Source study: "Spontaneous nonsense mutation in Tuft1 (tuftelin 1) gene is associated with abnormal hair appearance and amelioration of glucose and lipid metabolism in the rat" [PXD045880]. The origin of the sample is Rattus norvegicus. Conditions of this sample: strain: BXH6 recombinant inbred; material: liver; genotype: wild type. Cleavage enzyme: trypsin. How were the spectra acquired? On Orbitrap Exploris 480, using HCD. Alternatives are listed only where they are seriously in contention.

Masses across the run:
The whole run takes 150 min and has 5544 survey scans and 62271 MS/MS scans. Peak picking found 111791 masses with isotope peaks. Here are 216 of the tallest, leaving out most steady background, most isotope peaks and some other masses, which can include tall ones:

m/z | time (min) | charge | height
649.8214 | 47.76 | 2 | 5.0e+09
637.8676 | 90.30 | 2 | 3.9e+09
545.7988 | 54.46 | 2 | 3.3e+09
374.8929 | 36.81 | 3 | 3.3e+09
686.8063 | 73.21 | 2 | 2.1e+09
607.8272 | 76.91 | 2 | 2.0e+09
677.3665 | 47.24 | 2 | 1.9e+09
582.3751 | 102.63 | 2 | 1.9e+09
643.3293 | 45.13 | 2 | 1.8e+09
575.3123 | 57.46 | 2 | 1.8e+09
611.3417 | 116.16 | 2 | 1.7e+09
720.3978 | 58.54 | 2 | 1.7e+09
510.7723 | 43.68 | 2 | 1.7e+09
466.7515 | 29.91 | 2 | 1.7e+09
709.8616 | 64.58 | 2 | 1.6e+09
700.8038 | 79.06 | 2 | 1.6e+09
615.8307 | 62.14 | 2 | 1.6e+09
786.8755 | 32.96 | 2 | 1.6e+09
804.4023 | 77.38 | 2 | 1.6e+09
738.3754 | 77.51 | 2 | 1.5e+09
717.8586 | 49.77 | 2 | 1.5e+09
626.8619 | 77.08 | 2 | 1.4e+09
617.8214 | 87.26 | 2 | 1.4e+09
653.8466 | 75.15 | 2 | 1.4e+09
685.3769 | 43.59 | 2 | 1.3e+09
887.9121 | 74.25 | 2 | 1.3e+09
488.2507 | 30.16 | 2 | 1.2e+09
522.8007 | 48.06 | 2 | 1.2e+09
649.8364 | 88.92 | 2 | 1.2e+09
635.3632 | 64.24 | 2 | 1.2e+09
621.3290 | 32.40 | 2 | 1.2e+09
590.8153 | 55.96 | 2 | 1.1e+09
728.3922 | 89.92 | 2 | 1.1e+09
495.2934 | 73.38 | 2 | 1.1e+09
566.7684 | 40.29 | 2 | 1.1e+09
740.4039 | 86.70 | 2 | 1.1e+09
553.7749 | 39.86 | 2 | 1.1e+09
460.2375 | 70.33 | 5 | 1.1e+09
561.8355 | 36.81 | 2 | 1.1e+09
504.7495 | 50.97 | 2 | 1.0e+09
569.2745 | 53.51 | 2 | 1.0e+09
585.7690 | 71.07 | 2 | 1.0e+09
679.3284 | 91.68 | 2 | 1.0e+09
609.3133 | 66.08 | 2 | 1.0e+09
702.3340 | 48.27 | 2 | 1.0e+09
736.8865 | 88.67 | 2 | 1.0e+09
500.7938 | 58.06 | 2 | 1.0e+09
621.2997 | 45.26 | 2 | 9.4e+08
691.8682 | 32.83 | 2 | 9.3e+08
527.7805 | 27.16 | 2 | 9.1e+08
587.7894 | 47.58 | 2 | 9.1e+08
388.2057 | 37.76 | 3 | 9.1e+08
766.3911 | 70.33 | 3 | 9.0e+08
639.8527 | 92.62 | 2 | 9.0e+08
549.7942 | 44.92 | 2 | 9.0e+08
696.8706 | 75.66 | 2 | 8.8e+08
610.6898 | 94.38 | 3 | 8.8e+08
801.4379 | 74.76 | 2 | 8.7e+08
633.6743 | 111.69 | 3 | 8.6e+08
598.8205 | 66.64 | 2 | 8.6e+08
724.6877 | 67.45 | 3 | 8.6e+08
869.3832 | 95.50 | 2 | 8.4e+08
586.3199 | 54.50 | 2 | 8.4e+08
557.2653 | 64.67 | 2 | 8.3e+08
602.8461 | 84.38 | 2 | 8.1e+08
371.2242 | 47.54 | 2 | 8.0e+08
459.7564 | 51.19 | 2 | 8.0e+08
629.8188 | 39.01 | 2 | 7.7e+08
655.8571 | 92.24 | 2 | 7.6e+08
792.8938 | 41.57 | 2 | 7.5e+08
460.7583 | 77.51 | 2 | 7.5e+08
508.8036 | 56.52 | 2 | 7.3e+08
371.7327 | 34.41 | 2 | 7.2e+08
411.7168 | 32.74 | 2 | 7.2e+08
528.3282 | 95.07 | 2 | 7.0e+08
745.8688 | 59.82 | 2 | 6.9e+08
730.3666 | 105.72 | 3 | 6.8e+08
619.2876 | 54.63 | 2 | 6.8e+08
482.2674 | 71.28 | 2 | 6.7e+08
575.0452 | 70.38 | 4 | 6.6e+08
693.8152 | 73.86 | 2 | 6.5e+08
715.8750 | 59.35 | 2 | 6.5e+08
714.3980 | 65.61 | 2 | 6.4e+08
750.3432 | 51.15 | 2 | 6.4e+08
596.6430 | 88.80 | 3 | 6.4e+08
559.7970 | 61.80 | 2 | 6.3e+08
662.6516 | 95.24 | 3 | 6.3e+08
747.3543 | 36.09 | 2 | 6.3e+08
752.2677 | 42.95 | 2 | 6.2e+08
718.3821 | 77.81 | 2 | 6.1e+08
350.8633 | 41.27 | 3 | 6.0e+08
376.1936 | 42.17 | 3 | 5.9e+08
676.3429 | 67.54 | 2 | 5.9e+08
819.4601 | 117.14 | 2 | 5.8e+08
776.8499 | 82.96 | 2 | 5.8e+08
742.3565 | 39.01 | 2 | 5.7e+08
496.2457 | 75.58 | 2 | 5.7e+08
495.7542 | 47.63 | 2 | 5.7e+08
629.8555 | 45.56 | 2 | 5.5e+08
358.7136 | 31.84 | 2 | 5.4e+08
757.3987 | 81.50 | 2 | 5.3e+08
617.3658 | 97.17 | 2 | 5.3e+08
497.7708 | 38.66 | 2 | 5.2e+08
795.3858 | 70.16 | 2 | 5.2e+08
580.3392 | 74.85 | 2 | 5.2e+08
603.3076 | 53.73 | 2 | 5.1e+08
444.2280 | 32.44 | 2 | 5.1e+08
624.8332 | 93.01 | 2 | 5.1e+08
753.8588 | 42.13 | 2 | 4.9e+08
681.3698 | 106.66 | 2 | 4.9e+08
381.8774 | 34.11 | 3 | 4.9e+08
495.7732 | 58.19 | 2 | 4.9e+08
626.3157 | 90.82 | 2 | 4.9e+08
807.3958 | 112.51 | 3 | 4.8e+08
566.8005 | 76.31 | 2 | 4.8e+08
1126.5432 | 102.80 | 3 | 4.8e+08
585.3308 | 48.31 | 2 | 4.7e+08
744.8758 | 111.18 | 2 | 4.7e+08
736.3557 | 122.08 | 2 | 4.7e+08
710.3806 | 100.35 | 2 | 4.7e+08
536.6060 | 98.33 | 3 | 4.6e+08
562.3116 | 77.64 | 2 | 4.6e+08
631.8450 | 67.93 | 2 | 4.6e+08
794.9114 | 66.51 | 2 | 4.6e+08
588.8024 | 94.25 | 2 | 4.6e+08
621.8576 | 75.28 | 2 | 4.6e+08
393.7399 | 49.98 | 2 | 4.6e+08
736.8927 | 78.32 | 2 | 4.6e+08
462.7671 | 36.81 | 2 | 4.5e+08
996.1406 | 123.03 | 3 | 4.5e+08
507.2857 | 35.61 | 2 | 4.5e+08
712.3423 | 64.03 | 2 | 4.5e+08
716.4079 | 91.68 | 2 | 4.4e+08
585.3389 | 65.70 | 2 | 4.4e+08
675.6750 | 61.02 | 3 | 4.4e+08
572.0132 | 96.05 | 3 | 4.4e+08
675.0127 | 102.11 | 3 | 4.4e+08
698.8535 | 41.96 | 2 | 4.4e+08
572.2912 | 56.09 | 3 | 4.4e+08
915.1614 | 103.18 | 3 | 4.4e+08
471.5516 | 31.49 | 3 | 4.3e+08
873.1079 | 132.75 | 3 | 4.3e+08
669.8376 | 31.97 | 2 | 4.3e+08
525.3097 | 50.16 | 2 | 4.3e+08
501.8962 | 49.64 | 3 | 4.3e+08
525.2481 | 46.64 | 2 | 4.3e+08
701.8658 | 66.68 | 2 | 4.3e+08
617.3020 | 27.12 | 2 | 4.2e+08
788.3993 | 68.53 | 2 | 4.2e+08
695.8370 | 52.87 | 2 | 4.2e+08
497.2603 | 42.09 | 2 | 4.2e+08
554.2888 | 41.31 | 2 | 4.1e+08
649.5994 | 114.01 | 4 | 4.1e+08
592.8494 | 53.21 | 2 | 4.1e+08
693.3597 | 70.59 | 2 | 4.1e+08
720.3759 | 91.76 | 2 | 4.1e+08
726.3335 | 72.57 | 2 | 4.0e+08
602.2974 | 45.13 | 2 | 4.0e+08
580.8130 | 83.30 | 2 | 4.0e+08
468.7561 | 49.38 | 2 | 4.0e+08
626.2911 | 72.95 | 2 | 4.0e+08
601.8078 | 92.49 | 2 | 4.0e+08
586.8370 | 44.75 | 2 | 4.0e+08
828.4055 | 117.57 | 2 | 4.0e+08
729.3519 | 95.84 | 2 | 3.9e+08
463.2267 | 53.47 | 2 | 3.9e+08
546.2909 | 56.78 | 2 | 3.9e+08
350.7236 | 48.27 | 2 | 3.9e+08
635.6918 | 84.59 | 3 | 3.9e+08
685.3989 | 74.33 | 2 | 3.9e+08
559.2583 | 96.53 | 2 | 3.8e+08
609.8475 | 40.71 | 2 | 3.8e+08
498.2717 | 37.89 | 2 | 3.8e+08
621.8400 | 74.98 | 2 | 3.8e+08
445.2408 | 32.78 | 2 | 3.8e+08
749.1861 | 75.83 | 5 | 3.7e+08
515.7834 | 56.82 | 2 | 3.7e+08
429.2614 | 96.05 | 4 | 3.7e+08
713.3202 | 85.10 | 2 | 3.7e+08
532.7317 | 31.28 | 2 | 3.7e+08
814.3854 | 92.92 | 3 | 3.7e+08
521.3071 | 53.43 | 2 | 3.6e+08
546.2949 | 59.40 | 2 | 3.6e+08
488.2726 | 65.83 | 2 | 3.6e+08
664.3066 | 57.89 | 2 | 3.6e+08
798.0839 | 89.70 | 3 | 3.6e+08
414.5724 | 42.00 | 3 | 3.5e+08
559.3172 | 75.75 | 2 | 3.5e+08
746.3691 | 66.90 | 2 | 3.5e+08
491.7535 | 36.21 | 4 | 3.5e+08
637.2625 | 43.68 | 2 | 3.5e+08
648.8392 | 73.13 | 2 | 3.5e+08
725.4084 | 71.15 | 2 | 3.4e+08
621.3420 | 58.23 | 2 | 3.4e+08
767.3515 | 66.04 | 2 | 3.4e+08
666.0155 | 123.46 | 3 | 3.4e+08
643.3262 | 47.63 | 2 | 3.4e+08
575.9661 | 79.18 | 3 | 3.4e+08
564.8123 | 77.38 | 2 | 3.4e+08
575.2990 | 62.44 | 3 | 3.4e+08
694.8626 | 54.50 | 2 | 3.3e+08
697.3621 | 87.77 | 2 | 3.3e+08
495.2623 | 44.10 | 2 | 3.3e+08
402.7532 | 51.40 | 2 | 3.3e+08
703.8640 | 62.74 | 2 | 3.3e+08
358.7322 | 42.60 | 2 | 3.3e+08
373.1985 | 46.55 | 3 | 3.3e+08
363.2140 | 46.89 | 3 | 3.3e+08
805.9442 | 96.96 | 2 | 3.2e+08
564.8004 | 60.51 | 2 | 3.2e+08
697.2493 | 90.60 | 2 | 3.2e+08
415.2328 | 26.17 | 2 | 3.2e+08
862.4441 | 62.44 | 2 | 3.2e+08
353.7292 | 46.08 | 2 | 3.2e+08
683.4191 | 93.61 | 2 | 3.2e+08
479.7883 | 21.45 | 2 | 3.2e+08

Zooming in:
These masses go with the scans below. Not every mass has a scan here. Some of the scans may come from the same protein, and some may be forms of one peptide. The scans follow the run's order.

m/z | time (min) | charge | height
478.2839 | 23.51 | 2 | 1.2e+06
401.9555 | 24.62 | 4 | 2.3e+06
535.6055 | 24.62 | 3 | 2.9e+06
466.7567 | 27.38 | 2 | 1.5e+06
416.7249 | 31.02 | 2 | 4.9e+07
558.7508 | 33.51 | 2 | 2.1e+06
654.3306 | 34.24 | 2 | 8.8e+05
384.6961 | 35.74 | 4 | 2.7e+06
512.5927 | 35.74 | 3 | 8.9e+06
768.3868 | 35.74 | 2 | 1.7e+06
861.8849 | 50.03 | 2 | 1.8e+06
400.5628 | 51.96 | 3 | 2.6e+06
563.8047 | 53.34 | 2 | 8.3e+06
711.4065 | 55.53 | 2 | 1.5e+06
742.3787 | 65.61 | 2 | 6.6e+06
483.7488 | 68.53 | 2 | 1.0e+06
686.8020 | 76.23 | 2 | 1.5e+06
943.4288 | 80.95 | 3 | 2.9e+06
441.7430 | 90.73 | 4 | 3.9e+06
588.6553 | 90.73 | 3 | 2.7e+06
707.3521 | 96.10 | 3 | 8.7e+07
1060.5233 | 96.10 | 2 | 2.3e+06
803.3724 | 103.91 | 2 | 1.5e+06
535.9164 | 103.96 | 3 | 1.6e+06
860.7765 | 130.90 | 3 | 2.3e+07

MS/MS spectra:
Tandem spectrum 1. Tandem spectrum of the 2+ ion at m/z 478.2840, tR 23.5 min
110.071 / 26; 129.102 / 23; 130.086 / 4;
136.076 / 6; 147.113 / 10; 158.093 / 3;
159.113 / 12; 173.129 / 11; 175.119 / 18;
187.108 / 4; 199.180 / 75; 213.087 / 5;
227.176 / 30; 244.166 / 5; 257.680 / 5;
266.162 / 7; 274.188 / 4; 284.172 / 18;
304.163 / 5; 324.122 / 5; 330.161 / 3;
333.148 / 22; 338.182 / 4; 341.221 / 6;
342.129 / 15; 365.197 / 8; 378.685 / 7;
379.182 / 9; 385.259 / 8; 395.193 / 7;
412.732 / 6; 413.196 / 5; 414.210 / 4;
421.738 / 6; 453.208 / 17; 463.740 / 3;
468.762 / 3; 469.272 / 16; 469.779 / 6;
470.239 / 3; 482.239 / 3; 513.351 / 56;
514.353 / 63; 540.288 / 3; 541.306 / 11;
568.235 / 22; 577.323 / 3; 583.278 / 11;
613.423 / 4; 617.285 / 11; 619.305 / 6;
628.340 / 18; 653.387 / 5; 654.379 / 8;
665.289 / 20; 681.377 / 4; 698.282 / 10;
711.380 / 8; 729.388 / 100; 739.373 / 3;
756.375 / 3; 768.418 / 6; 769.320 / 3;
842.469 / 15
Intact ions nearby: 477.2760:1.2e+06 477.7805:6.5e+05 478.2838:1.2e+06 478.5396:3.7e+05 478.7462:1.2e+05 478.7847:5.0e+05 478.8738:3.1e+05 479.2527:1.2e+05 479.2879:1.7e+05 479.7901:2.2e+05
Sequence: LLTSSAVHK
ID confidence: almost certain
Other contenders: none found
Interpreted peaks:
729.388 y7
199.180 a2
227.176 b2
110.071 imm(H)
129.102 y1-H2O
628.340 y6
284.172 y2
469.272 parent-H2O++
842.469 y8
541.306 y5
147.113 y1
365.197 y7++
654.379 b7-H2O
711.380 y7-H2O
266.162 y2-H2O
412.732 y8-H2O++
421.738 y8++
130.086 y1-NH3

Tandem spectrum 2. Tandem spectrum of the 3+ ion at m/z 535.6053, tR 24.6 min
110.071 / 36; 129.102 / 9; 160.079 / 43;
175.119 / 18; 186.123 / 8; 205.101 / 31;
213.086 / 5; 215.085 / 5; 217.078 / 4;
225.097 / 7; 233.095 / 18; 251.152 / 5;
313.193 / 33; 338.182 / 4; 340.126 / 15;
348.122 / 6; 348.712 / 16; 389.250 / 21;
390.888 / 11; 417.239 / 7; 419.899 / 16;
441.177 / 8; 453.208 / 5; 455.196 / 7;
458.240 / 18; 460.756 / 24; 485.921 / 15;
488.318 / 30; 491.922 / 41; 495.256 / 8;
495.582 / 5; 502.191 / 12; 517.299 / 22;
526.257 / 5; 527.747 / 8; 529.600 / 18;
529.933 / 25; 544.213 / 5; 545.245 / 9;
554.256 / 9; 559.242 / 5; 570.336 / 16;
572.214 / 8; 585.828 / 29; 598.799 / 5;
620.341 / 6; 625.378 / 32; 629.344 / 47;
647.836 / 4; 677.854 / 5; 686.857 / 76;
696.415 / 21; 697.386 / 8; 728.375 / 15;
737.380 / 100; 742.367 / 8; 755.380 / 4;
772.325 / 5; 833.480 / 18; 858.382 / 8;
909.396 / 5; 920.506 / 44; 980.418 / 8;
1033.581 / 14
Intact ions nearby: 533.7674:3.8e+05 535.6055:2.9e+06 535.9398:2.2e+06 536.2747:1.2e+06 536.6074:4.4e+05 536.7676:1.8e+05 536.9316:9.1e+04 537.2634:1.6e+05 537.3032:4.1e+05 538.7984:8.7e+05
Sequence: MTDSHISHAHVTIR
ID confidence: almost certain
Other contenders: none found
Interpreted peaks:
737.380 y13++
686.857 y12++
629.344 y11++
920.506 y8
491.922 y13+++
110.071 imm(H)
313.193 y5++
625.378 y5
205.101 a2
488.318 y4
585.828 y10++
529.933 parent-NH3+++
460.756 y8++
517.299 y9++
389.250 y3
696.415 y6
458.240 y12+++
833.480 y7
175.119 y1
233.095 b2
529.600 parent-H2O+++
419.899 y11+++
348.712 y6++
340.126 int DSH
728.375 y13-H2O++
1033.581 y9
572.214 b5
186.123 y3-H2O++
980.418 b9
417.239 y7++
455.196 b8++
225.097 int SH
620.341 y11-H2O++
348.122 b3
772.325 b7
453.208 int DSHI
677.854 y12-H2O++
251.152 int HI
559.242 b10++
215.085 b2-H2O
909.396 b8
338.182 int SHI

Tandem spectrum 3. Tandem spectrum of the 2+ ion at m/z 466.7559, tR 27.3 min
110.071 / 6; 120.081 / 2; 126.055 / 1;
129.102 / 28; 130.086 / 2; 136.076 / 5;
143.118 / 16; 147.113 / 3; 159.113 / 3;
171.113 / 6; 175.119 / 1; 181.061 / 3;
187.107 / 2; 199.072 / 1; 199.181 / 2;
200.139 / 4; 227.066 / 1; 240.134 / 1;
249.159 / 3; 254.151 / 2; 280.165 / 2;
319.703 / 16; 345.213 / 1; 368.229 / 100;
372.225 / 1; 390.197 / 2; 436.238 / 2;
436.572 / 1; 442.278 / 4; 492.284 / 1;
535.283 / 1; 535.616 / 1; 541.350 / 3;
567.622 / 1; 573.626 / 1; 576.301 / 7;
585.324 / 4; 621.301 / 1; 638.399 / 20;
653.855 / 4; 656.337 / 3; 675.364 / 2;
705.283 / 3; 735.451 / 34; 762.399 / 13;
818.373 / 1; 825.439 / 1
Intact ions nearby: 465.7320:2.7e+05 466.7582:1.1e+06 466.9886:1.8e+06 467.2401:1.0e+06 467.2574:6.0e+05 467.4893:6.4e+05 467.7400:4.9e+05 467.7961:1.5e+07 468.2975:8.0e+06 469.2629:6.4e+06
Sequence: AVSVSVQDK
ID confidence: almost certain
Other contenders: none found
Interpreted peaks:
129.102 y1-H2O
143.118 a2
762.399 y7
576.301 y5
171.113 b2
147.113 y1
130.086 y1-NH3
675.364 y6
390.197 y3
240.134 b3-H2O

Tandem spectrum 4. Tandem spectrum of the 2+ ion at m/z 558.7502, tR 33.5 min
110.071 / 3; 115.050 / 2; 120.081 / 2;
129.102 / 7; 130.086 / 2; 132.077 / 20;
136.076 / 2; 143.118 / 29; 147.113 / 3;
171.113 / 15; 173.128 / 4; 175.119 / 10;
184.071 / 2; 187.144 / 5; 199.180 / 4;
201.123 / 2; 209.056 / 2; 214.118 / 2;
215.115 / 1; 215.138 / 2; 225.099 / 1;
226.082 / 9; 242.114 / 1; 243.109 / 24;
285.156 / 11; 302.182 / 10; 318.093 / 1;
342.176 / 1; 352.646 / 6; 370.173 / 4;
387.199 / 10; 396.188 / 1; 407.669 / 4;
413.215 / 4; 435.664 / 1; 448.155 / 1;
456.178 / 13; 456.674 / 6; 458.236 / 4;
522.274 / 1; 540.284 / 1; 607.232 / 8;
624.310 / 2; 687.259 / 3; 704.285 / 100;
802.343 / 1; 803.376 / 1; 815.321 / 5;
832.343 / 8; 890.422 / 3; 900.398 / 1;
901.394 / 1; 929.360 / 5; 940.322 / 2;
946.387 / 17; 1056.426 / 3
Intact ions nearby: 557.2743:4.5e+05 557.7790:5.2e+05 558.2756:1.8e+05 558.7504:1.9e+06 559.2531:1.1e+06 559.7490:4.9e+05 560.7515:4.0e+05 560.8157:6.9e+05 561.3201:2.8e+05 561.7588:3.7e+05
Sequence: AVNQPC[+45.9877]APDR
ID confidence: almost certain
Other contenders: none found
Interpreted peaks:
704.285 y6
143.118 a2
243.109 int NQ
946.387 y8
171.113 b2
285.156 b3
175.119 y1
387.199 y3
832.343 y7
607.232 y5
352.646 y6++
815.321 y7-NH3
929.360 y8-NH3
458.236 y4
370.173 y3-NH3
407.669 y7-H2O++
413.215 b4
687.259 y6-NH3
214.118 int VN
396.188 b4-NH3
215.115 int NQ-CO
318.093 int PC[+45.9877]A
342.176 int VNQ

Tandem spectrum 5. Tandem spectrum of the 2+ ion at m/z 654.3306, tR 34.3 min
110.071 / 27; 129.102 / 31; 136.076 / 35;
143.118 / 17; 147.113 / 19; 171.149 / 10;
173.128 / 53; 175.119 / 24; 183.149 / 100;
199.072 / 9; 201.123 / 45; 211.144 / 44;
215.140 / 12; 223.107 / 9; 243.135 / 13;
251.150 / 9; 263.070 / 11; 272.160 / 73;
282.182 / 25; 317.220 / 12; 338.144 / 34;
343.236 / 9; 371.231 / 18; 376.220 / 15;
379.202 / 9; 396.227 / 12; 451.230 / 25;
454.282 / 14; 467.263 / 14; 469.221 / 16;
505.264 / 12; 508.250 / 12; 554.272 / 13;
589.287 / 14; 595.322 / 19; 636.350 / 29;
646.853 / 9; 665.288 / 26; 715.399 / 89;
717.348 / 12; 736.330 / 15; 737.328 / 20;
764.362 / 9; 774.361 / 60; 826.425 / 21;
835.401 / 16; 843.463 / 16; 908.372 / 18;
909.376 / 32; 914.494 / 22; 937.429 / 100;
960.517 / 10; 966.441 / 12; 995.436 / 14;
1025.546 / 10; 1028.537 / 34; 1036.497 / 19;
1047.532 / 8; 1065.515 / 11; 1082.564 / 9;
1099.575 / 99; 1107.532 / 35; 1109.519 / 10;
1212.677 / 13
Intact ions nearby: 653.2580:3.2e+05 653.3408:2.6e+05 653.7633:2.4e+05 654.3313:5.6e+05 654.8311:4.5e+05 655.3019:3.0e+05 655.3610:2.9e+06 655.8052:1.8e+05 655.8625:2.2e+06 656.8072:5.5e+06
Sequence: SIAVYGQYGGHR
ID confidence: almost certain
Other contenders: none found
Interpreted peaks:
937.429 y8
272.160 b3
774.361 y7
173.128 a2
201.123 b2
1107.532 y10
136.076 imm(Y)
110.071 imm(H)
175.119 y1
1036.497 y9
371.231 b4
469.221 y8++
589.287 y5
554.272 y10++
717.348 y6
343.236 a4

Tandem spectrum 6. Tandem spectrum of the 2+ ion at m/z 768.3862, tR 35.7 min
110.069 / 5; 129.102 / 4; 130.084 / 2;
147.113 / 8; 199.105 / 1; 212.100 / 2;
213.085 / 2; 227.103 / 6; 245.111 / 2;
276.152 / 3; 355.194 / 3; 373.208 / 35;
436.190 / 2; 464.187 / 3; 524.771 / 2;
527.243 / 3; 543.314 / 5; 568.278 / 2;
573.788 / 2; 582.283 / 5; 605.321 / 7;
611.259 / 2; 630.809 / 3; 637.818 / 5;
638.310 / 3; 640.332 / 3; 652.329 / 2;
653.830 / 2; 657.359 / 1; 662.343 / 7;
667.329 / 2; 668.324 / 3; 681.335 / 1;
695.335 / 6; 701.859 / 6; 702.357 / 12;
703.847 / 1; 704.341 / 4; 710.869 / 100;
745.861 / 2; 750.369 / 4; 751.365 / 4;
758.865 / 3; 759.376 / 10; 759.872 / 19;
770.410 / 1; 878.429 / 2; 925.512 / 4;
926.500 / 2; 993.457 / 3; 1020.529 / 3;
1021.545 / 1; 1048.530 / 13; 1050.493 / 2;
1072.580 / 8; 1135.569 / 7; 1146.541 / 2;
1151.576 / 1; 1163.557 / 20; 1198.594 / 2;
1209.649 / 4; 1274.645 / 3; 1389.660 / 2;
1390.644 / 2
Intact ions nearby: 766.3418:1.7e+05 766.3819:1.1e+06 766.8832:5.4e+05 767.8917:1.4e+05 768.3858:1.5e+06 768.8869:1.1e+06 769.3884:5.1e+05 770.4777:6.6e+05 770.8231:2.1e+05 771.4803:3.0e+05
Sequence: DPNHFRPEGLPEK
ID confidence: almost certain
Other contenders: none found
Interpreted peaks:
710.869 y12++
373.208 y3
1163.557 b10
759.872 parent-NH3++
702.357 y12-NH3++
759.376 parent-H2O++
1072.580 y9
147.113 y1
662.343 y11++
605.321 y10++
1135.569 a10
227.103 int PE
695.335 b12++
701.859 y12-H2O++
110.069 imm(H)
582.283 b10++
543.314 y5
129.102 y1-H2O
925.512 y8
1209.649 y10
993.457 b8
355.194 y3-H2O
464.187 b4
276.152 y2
630.809 b11++
130.084 y1-NH3
652.329 int PNHFR
1146.541 b10-NH3
653.830 y11-NH3++
213.085 b2
1389.660 b12
611.259 b5

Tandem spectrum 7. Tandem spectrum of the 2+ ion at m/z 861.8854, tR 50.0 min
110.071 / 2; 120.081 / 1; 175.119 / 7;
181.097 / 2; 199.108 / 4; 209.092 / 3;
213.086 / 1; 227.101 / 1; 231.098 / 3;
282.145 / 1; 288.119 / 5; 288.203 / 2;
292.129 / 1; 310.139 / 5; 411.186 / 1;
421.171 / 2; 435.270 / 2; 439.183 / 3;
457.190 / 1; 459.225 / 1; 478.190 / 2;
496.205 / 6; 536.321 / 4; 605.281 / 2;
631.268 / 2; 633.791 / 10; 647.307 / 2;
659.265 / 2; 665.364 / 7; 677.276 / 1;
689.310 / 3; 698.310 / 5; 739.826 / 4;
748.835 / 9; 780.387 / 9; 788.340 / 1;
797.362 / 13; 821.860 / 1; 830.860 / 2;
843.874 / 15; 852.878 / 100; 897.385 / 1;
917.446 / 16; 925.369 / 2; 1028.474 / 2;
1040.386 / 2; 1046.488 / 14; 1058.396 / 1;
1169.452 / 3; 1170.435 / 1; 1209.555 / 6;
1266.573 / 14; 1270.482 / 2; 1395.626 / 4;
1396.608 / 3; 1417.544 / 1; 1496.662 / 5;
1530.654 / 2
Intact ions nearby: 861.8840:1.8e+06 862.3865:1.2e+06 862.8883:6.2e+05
Sequence: EPTEGYEHDETFLR
ID confidence: almost certain
Other contenders: none found
Interpreted peaks:
852.878 parent-H2O++
917.446 y7
1046.488 y8
1266.573 y10
797.362 y13++
633.791 y10++
748.835 y12++
780.387 y6
665.364 y5
175.119 y1
1209.555 y9
496.205 b5-H2O
1496.662 y12
288.119 int TEG
698.310 y11++
310.139 b3-H2O
536.321 y4
1395.626 y11
739.826 y12-H2O++
199.108 a2
209.092 b2-H2O
231.098 int TE
439.183 b4-H2O
689.310 y11-H2O++
288.203 y2
1040.386 b9-H2O
435.270 y3
659.265 b6-H2O
925.369 b8-H2O
110.071 imm(H)
605.281 y9++
1270.482 b11-H2O
1028.474 y8-H2O
227.101 b2
457.190 b4
1417.544 b12-H2O
677.276 b6
459.225 y7++
120.081 imm(F)
213.086 int TE-H2O
1058.396 b9

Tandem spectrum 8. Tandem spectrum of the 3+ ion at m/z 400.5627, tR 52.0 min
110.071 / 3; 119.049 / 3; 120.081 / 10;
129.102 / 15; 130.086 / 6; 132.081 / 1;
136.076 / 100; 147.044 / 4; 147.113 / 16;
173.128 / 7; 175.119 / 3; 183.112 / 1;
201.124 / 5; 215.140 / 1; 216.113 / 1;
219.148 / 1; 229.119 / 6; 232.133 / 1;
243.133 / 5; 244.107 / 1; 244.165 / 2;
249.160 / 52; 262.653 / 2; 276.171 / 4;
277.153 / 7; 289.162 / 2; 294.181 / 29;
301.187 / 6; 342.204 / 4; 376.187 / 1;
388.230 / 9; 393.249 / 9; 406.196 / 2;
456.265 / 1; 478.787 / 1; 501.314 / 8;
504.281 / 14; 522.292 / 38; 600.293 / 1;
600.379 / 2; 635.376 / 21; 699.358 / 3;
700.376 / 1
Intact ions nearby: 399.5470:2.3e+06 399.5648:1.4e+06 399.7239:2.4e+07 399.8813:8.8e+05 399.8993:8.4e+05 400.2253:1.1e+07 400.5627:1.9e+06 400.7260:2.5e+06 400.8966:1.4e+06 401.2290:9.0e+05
Sequence: GWKPMVIVNR
ID confidence: highly likely
Other contenders: none found
Interpreted peaks:
504.281 b9-H2O++
388.230 y3
501.314 y4
699.358 b6
175.119 y1
289.162 y2
600.379 y5
600.293 b5
216.113 a2
244.107 b2
478.787 y8++
456.265 b8++

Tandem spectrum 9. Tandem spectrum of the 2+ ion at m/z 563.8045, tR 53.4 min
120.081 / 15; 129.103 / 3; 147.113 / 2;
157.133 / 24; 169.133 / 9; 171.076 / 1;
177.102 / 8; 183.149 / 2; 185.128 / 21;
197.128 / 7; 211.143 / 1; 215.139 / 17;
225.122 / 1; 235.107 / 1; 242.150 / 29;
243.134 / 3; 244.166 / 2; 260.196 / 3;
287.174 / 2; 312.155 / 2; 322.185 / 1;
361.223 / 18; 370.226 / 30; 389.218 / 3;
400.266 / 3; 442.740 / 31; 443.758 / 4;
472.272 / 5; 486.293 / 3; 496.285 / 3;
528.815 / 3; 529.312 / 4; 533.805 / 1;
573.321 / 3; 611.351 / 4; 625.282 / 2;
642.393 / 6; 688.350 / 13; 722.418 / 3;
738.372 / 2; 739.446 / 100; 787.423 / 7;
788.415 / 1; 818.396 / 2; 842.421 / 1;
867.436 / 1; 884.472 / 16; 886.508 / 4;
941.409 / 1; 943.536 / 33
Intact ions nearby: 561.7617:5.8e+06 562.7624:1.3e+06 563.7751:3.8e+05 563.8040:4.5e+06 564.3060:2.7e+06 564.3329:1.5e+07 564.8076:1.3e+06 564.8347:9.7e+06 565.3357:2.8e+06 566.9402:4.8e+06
Sequence: EIPVDSPELK
ID confidence: almost certain
Other contenders: none found
Interpreted peaks:
442.740 y8++
215.139 a2
884.472 y8
688.350 y6
787.423 y7
573.321 y5
486.293 y4
129.103 y1-H2O
260.196 y2
243.134 b2
147.113 y1
312.155 int PVD
625.282 int PVDSPE
738.372 b7
867.436 y8-NH3
225.122 b2-H2O

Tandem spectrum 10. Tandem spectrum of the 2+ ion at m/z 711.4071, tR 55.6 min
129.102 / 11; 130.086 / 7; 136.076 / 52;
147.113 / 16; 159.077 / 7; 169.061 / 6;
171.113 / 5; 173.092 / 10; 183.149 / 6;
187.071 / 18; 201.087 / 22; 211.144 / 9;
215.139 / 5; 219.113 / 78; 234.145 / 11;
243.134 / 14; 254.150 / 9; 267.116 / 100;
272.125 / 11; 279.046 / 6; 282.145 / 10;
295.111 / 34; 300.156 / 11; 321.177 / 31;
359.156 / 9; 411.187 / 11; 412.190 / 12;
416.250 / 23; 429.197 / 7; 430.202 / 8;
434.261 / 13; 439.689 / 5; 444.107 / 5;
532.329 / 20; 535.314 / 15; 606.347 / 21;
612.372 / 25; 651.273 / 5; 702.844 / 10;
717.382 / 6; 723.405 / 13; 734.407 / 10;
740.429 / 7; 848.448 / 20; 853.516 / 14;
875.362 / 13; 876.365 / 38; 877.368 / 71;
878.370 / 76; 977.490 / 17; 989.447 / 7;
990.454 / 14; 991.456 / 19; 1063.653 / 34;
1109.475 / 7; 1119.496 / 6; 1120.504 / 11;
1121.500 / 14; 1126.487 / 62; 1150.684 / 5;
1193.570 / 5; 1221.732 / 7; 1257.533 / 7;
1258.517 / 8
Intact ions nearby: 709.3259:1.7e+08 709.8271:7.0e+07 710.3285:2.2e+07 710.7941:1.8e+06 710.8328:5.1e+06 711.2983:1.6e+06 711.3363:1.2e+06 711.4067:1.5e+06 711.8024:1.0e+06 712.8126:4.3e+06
Sequence: AEASPIIQPVPATK
ID confidence: almost certain
Other contenders: none found
Interpreted peaks:
1063.653 y10
612.372 y6
416.250 y4
201.087 b2
532.329 y10++
147.113 y1
853.516 y8
723.405 y7-NH3
272.125 b3
129.102 y1-H2O
173.092 a2
359.156 b4
130.086 y1-NH3
1221.732 y12
740.429 y7
1150.684 y11
Likely co-fragmented peptide: YMC[+45.9877]ENQATISSK (2+, m/z 710.80): y2 234.145, b2 295.111, y3 321.177, y4 434.261, b3 444.107, y6 606.347, y7 734.407, y8 848.448, y9 977.490, y10 1126.487, y11 1257.533

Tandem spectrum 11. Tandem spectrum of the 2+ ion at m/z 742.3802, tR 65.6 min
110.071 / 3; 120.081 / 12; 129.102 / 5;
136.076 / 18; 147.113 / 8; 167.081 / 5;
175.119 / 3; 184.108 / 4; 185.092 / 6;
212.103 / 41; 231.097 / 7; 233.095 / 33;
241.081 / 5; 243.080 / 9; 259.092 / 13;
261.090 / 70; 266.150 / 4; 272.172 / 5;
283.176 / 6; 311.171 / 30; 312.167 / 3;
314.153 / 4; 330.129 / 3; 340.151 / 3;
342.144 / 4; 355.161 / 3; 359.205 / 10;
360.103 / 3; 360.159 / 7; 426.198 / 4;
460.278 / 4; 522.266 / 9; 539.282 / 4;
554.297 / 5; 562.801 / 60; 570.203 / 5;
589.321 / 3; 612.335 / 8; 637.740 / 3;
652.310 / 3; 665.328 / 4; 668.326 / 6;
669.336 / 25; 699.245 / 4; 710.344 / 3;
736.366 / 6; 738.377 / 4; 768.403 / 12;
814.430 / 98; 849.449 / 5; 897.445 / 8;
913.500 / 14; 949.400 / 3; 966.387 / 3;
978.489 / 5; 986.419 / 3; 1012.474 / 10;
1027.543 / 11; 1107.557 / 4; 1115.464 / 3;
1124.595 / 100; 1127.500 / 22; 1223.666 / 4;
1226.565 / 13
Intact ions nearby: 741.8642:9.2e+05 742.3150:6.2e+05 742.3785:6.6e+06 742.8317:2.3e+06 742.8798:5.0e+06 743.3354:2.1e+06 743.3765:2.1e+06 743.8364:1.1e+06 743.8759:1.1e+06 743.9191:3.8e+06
Sequence: EMVPNVPQEALEK
ID confidence: almost certain
Other contenders: none found
Interpreted peaks:
1124.595 y10
814.430 y7
261.090 b2
562.801 y10++
212.103 int PN
233.095 a2
311.171 int VPN
669.336 y12-NH3++
913.500 y8
1027.543 y9
243.080 b2-H2O
147.113 y1
612.335 y11++
360.159 b3
668.326 int PQEALE
129.102 y1-H2O
539.282 int PQEAL
460.278 y4
342.144 b3-H2O
1223.666 y11
665.328 int PNVPQE
184.108 int PN-CO
426.198 int PQEA
652.310 b6-H2O
589.321 y5
355.161 int PQE

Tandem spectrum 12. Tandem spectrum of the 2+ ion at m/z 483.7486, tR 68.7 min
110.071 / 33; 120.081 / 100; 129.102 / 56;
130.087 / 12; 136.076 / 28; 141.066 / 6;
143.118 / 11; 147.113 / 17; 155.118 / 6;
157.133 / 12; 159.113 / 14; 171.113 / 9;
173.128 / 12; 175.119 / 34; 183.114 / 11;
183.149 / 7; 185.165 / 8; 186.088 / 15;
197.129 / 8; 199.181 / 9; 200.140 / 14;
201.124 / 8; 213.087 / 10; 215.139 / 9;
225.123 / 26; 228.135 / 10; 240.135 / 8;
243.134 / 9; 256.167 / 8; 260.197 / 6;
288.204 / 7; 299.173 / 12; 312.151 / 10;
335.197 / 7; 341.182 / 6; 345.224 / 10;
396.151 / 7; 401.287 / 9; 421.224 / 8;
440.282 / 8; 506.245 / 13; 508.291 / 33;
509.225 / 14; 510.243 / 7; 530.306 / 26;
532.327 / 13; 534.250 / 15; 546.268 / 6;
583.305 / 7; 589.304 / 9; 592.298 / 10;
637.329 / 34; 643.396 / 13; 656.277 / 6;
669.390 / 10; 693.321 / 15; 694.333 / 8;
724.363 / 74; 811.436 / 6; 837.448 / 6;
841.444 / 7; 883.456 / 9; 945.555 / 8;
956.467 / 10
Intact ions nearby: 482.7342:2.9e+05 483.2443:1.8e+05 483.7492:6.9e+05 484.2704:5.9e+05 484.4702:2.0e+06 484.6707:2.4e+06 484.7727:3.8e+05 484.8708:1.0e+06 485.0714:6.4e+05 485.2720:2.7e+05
Sequence: [+42.0106]-SLSEYAVR
ID confidence: highly likely
Other contenders: ELSADYLR (less likely)
The evidence is split between these peptides.
Interpreted peaks under the best match:
724.363 y6
637.329 y5
175.119 y1
508.291 y4
136.076 imm(Y)
225.123 b2-H2O
345.224 y3
312.151 b3-H2O
215.139 a2
243.134 b2
837.448 y7

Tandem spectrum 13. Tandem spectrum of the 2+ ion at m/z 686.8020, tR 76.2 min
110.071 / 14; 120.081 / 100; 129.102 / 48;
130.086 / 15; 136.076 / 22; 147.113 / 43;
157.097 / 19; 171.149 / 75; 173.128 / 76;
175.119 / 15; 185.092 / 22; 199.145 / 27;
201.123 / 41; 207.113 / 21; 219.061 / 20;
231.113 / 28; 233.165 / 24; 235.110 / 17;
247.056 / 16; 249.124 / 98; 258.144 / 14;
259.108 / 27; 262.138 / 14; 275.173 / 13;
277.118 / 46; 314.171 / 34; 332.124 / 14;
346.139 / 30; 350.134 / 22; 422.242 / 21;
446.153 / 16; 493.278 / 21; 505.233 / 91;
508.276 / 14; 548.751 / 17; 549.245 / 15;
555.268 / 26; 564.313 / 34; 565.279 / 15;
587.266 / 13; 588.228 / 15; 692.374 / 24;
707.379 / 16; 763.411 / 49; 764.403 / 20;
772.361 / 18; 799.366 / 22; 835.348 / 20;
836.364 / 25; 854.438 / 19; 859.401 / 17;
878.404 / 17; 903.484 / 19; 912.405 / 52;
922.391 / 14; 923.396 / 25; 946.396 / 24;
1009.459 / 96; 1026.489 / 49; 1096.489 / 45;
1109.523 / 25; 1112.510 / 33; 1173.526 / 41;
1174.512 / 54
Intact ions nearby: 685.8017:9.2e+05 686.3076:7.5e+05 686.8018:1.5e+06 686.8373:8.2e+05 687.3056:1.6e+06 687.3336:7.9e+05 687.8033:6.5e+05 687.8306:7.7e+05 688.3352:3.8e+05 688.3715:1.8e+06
Sequence: EFSPC[+45.9877]AQAAFQK
ID confidence: highly likely
Other contenders: none found
Interpreted peaks:
120.081 imm(F)
249.124 a2
1009.459 y9
505.233 y9++
912.405 y8
763.411 y7
129.102 y1-H2O
277.118 b2
1096.489 y10
147.113 y1
564.313 y5
346.139 b3-H2O
259.108 b2-H2O
692.374 y6
185.092 int SP
422.242 y3
207.113 int FS-CO
493.278 y4
219.061 int PC[+45.9877]-CO
157.097 int SP-CO
548.751 y10++
235.110 int FS
247.056 int PC[+45.9877]
446.153 int PC[+45.9877]AQ
588.228 int PC[+45.9877]AQAA
130.086 y1-NH3
258.144 y2-NH3
275.173 y2
Likely co-fragmented peptide: TVM[+15.9949]GDFAQFVDK (2+, m/z 687.33): b2 201.123, y2 262.138, y4 508.276, y7 854.438, y9 1026.489, b10 1112.510, y10 1173.526

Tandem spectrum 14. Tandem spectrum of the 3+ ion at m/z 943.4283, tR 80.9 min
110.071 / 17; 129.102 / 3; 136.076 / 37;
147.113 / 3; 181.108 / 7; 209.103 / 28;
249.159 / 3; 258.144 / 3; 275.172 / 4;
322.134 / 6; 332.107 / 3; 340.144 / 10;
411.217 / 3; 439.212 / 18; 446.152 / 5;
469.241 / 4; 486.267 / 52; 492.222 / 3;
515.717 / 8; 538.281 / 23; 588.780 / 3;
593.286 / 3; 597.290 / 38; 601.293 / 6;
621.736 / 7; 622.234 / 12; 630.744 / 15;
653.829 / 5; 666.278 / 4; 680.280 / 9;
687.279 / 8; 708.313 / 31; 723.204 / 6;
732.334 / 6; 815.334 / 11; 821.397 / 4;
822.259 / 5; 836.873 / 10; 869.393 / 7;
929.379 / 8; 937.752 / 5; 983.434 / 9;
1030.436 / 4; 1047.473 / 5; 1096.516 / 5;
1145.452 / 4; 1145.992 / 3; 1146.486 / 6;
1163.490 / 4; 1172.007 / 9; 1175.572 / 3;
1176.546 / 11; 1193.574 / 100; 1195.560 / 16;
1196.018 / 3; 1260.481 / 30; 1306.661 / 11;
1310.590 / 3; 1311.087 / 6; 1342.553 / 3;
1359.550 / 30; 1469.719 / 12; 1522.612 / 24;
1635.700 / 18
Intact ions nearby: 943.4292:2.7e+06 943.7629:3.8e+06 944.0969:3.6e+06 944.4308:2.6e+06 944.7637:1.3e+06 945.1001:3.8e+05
Sequence: HAMVVC[+45.9877]QNTDDVYIPLNHMDPNQK
ID confidence: almost certain
Other contenders: none found
Interpreted peaks:
1193.574 y10
486.267 y4
597.290 y10++
136.076 imm(Y)
708.313 int PLNHMD
1260.481 b11
1359.550 b12
209.103 b2
1522.612 b13
538.281 b5
439.212 b4
1635.700 b14
110.071 imm(H)
630.744 b11++
622.234 b11-NH3++
1469.719 y12
1176.546 y10-NH3
1306.661 y11
815.334 b7
340.144 b3
680.280 b12++
983.434 y8
1172.007 b20++
929.379 b8
687.279 b6
515.717 b9++
869.393 y7
621.736 b11-H2O++
181.108 a2
601.293 y5
1146.486 y19++ 13C
1311.087 y22++ 13C
322.134 b3-H2O
732.334 y6
653.829 y11++
937.752 parent-NH3+++
446.152 int NTDD
1096.516 y9
1145.452 b10
1030.436 b9
275.172 y2
1163.490 b20-NH3++
469.241 y4-NH3
588.780 y10-NH3++
1175.572 y10-H2O
1145.992 y19++
1310.590 y22++
147.113 y1
332.107 int TDD
129.102 y1-H2O
492.222 y8++
593.286 int PLNHM
258.144 y2-NH3
411.217 a4

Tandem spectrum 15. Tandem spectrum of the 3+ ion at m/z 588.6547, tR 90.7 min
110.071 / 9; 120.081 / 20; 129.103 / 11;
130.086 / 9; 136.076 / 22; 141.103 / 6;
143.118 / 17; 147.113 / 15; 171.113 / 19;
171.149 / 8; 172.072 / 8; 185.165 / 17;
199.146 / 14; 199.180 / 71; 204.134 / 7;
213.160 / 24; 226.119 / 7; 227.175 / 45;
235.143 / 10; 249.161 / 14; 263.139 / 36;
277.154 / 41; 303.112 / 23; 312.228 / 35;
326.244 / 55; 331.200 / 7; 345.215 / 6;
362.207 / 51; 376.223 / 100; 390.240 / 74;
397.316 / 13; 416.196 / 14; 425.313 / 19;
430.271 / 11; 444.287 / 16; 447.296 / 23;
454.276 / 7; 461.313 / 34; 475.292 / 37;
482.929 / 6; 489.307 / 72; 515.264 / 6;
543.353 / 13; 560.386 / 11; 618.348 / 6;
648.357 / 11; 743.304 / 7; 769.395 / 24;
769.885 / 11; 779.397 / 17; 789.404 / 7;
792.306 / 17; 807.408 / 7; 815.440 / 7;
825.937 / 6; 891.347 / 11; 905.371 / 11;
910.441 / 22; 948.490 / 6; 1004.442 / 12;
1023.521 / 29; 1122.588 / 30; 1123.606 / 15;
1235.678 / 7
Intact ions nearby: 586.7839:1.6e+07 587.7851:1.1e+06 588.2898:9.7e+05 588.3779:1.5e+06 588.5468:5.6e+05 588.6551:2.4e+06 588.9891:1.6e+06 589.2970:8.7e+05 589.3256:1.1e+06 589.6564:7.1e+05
Sequence: LLGNMIVIMMGHHLGK
ID confidence: almost certain
Other contenders: none found
Interpreted peaks:
199.180 a2
326.244 int IVI
227.175 b2
1122.588 y10
1023.521 y9
769.395 y14++
303.112 int GNM
910.441 y8
779.397 y7
147.113 y1
416.196 int LGNM
129.103 y1-H2O
648.357 y6
110.071 imm(H)
130.086 y1-NH3
1235.678 y11
454.276 y4
204.134 y2
825.937 y15++
618.348 y11++

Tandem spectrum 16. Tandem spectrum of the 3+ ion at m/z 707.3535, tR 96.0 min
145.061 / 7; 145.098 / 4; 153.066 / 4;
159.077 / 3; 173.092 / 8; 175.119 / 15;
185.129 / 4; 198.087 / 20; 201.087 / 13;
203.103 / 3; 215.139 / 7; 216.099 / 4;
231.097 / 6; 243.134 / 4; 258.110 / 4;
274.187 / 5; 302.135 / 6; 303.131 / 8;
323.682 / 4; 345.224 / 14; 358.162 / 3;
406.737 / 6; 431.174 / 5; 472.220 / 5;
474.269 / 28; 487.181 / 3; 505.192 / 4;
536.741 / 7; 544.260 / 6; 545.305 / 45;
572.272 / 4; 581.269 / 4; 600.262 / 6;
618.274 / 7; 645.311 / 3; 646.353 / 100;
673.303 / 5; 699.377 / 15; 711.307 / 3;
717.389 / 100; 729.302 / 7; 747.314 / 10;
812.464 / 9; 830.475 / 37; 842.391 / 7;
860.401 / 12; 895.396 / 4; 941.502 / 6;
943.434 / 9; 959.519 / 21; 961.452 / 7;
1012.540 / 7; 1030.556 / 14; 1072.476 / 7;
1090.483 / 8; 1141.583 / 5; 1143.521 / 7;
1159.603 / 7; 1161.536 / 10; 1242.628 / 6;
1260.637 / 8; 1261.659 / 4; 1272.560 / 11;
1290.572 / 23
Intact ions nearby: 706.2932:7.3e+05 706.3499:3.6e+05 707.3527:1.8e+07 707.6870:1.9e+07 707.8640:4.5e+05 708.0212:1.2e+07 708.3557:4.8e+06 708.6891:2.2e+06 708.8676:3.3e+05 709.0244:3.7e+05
Sequence: GSASSDLELTEAELATAEAVR
ID confidence: almost certain
Other contenders: none found
Interpreted peaks:
646.353 y6
717.389 y7
545.305 y5
830.475 y8
474.269 y4
1290.572 b13
959.519 y9
198.087 b3-H2O
175.119 y1
699.377 y7-H2O
1030.556 y10
345.224 y3
201.087 int EA
860.401 b9
1272.560 b13-H2O
747.314 b8
1161.536 b12
812.464 y8-H2O
943.434 b10-H2O
173.092 int AT
1260.637 y12
1090.483 b11
303.131 b4
1012.540 y10-H2O
145.061 b2
729.302 b8-H2O
1143.521 b12-H2O
961.452 b10
842.391 b9-H2O
1072.476 b11-H2O
215.139 int LT
1159.603 y11
618.274 b7
1242.628 y12-H2O
941.502 y9-H2O
302.135 int TEA
406.737 y8-H2O++
600.262 b7-H2O
231.097 int TE
274.187 y2
1141.583 y11-H2O
243.134 int LE
216.099 b3
505.192 b6
323.682 y6++
185.129 int LA
145.098 int AT-CO
159.077 int SA
358.162 int DLE
487.181 b6-H2O
203.103 int TE-CO

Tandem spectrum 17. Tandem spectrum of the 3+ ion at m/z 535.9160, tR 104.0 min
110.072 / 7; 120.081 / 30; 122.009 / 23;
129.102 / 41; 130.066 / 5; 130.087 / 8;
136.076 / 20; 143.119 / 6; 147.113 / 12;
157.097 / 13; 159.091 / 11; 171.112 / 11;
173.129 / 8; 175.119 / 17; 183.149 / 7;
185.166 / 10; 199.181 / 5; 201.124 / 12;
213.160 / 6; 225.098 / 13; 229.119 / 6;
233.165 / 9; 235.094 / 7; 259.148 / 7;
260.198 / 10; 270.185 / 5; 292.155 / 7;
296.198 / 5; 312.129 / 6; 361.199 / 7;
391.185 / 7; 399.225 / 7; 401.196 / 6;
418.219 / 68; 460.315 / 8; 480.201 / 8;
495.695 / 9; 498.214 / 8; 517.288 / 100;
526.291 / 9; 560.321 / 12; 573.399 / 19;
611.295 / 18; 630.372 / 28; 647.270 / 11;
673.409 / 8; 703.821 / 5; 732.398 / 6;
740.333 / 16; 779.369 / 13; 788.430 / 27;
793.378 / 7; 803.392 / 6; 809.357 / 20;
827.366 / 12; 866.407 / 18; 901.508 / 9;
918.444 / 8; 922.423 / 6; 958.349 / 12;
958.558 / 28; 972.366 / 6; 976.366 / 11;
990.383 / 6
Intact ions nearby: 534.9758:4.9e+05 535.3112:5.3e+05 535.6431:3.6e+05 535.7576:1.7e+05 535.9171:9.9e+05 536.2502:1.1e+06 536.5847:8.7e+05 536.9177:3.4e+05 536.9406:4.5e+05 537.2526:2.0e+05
Sequence: SHSWLESC[+45.9877]IVGWR
ID confidence: almost certain
Other contenders: none found
Interpreted peaks:
517.288 y4
418.219 y3
129.102 int VG-CO
630.372 y5
809.357 b7-H2O
611.295 b5
866.407 y7
175.119 y1
740.333 b6
779.369 y6
225.098 b2
157.097 int VG
827.366 b7
958.349 b8-H2O
976.366 b8
159.091 imm(W)
185.166 int IV-CO
498.214 b4
480.201 b4-H2O
259.148 y4++
110.072 imm(H)
361.199 y2
312.129 b3
401.196 y3-NH3
213.160 int IV
Likely co-fragmented peptide: IPVDTYNNILTVLK (3+, m/z 534.98): y1 147.113, y2 260.198, y4 460.315, b5 526.291, y5 573.399, b7 803.392

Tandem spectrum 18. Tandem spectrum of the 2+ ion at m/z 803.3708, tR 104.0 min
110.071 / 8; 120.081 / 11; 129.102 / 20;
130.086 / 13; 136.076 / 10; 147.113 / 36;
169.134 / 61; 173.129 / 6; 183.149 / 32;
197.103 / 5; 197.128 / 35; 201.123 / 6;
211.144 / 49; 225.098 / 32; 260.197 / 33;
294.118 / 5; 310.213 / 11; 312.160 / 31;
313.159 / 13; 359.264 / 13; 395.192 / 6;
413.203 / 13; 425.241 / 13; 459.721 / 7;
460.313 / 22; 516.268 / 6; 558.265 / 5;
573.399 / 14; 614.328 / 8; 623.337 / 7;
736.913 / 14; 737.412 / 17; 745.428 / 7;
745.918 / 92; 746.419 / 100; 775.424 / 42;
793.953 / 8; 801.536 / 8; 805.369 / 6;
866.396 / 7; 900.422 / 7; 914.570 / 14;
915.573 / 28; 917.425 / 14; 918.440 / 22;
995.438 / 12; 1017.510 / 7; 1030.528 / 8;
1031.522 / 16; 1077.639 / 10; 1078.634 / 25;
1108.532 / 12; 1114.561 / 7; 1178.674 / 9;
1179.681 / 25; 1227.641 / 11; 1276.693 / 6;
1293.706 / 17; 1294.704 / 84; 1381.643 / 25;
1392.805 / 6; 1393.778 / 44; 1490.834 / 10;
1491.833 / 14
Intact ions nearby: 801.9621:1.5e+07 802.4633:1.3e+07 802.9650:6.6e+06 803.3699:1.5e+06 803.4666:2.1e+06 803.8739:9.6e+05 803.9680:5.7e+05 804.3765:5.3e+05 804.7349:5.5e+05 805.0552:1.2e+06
Sequence: SHSWLESC[+45.9877]IVGWR
ID confidence: highly likely
Other contenders: none found
Interpreted peaks:
225.098 b2
1381.643 y11
995.438 y8
1108.532 y9
110.071 imm(H)
866.396 y7
197.103 a2
294.118 b3-H2O
Likely co-fragmented peptide: IPVDTYNNILTVLK (2+, m/z 801.97): y1 147.113, b2 211.144, y2 260.197, b3 310.213, y3 359.264, b4 425.241, y4 460.313, y5 573.399, y8 914.570, y10 1178.674, y11 1293.706

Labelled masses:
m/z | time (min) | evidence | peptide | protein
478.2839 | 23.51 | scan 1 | LLTSSAVHK | Usp24
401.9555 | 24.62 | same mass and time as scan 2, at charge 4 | MTDSHISHAHVTIR | Vwa8
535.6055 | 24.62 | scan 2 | MTDSHISHAHVTIR | Vwa8
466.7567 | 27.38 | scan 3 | AVSVSVQDK | RGD1562502 protein (B2RYV5)
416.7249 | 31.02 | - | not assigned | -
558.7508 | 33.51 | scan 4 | AVNQPC[+45.9877]APDR | Vwa8
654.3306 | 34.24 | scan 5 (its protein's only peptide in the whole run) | SIAVYGQYGGHR | Complement component C7 (A0ABK0M8W6) (rests on one peptide)
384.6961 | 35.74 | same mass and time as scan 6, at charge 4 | DPNHFRPEGLPEK | Saa4
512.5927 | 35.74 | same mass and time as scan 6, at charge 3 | DPNHFRPEGLPEK | Saa4
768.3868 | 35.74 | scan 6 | DPNHFRPEGLPEK | Saa4
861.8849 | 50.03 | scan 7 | EPTEGYEHDETFLR | Trmt112
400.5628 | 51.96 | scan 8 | GWKPMVIVNR | Cyp2d1 (or a close relative)
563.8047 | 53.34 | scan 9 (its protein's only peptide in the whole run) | EIPVDSPELK | Map1 (rests on one peptide)
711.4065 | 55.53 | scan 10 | AEASPIIQPVPATK | Usp8
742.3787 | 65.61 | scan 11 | EMVPNVPQEALEK | Vwa8
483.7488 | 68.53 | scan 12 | [+42.0106]-SLSEYAVR | Mrps33
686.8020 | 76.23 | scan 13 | EFSPC[+45.9877]AQAAFQK | a variant or close relative of Hemoglobin subunit beta-2 (P11517)
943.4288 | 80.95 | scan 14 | HAMVVC[+45.9877]QNTDDVYIPLNHMDPNQK | Dhtkd1
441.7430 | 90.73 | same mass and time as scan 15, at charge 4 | LLGNMIVIMMGHHLGK | a variant or close relative of Hemoglobin subunit beta-2 (P11517)
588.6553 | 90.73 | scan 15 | LLGNMIVIMMGHHLGK | a variant or close relative of Hemoglobin subunit beta-2 (P11517)
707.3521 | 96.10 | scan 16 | GSASSDLELTEAELATAEAVR | Aldh1l1
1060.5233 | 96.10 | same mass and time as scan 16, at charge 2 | GSASSDLELTEAELATAEAVR | Aldh1l1
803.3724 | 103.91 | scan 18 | SHSWLESC[+45.9877]IVGWR | Gmppb
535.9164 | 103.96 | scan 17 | SHSWLESC[+45.9877]IVGWR | Gmppb
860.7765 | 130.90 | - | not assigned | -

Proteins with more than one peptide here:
- Scans 2, 4 and 11: 3 peptides of von Willebrand factor A domain-containing protein 8 (Vwa8, A0A0G2K3W1). These scans cover residues 381-394, 410-419 and 621-633 of its 1905 residues.
- Scans 13 and 15: 2 peptides of Hemoglobin subunit beta-2 (P11517) or of its close relatives.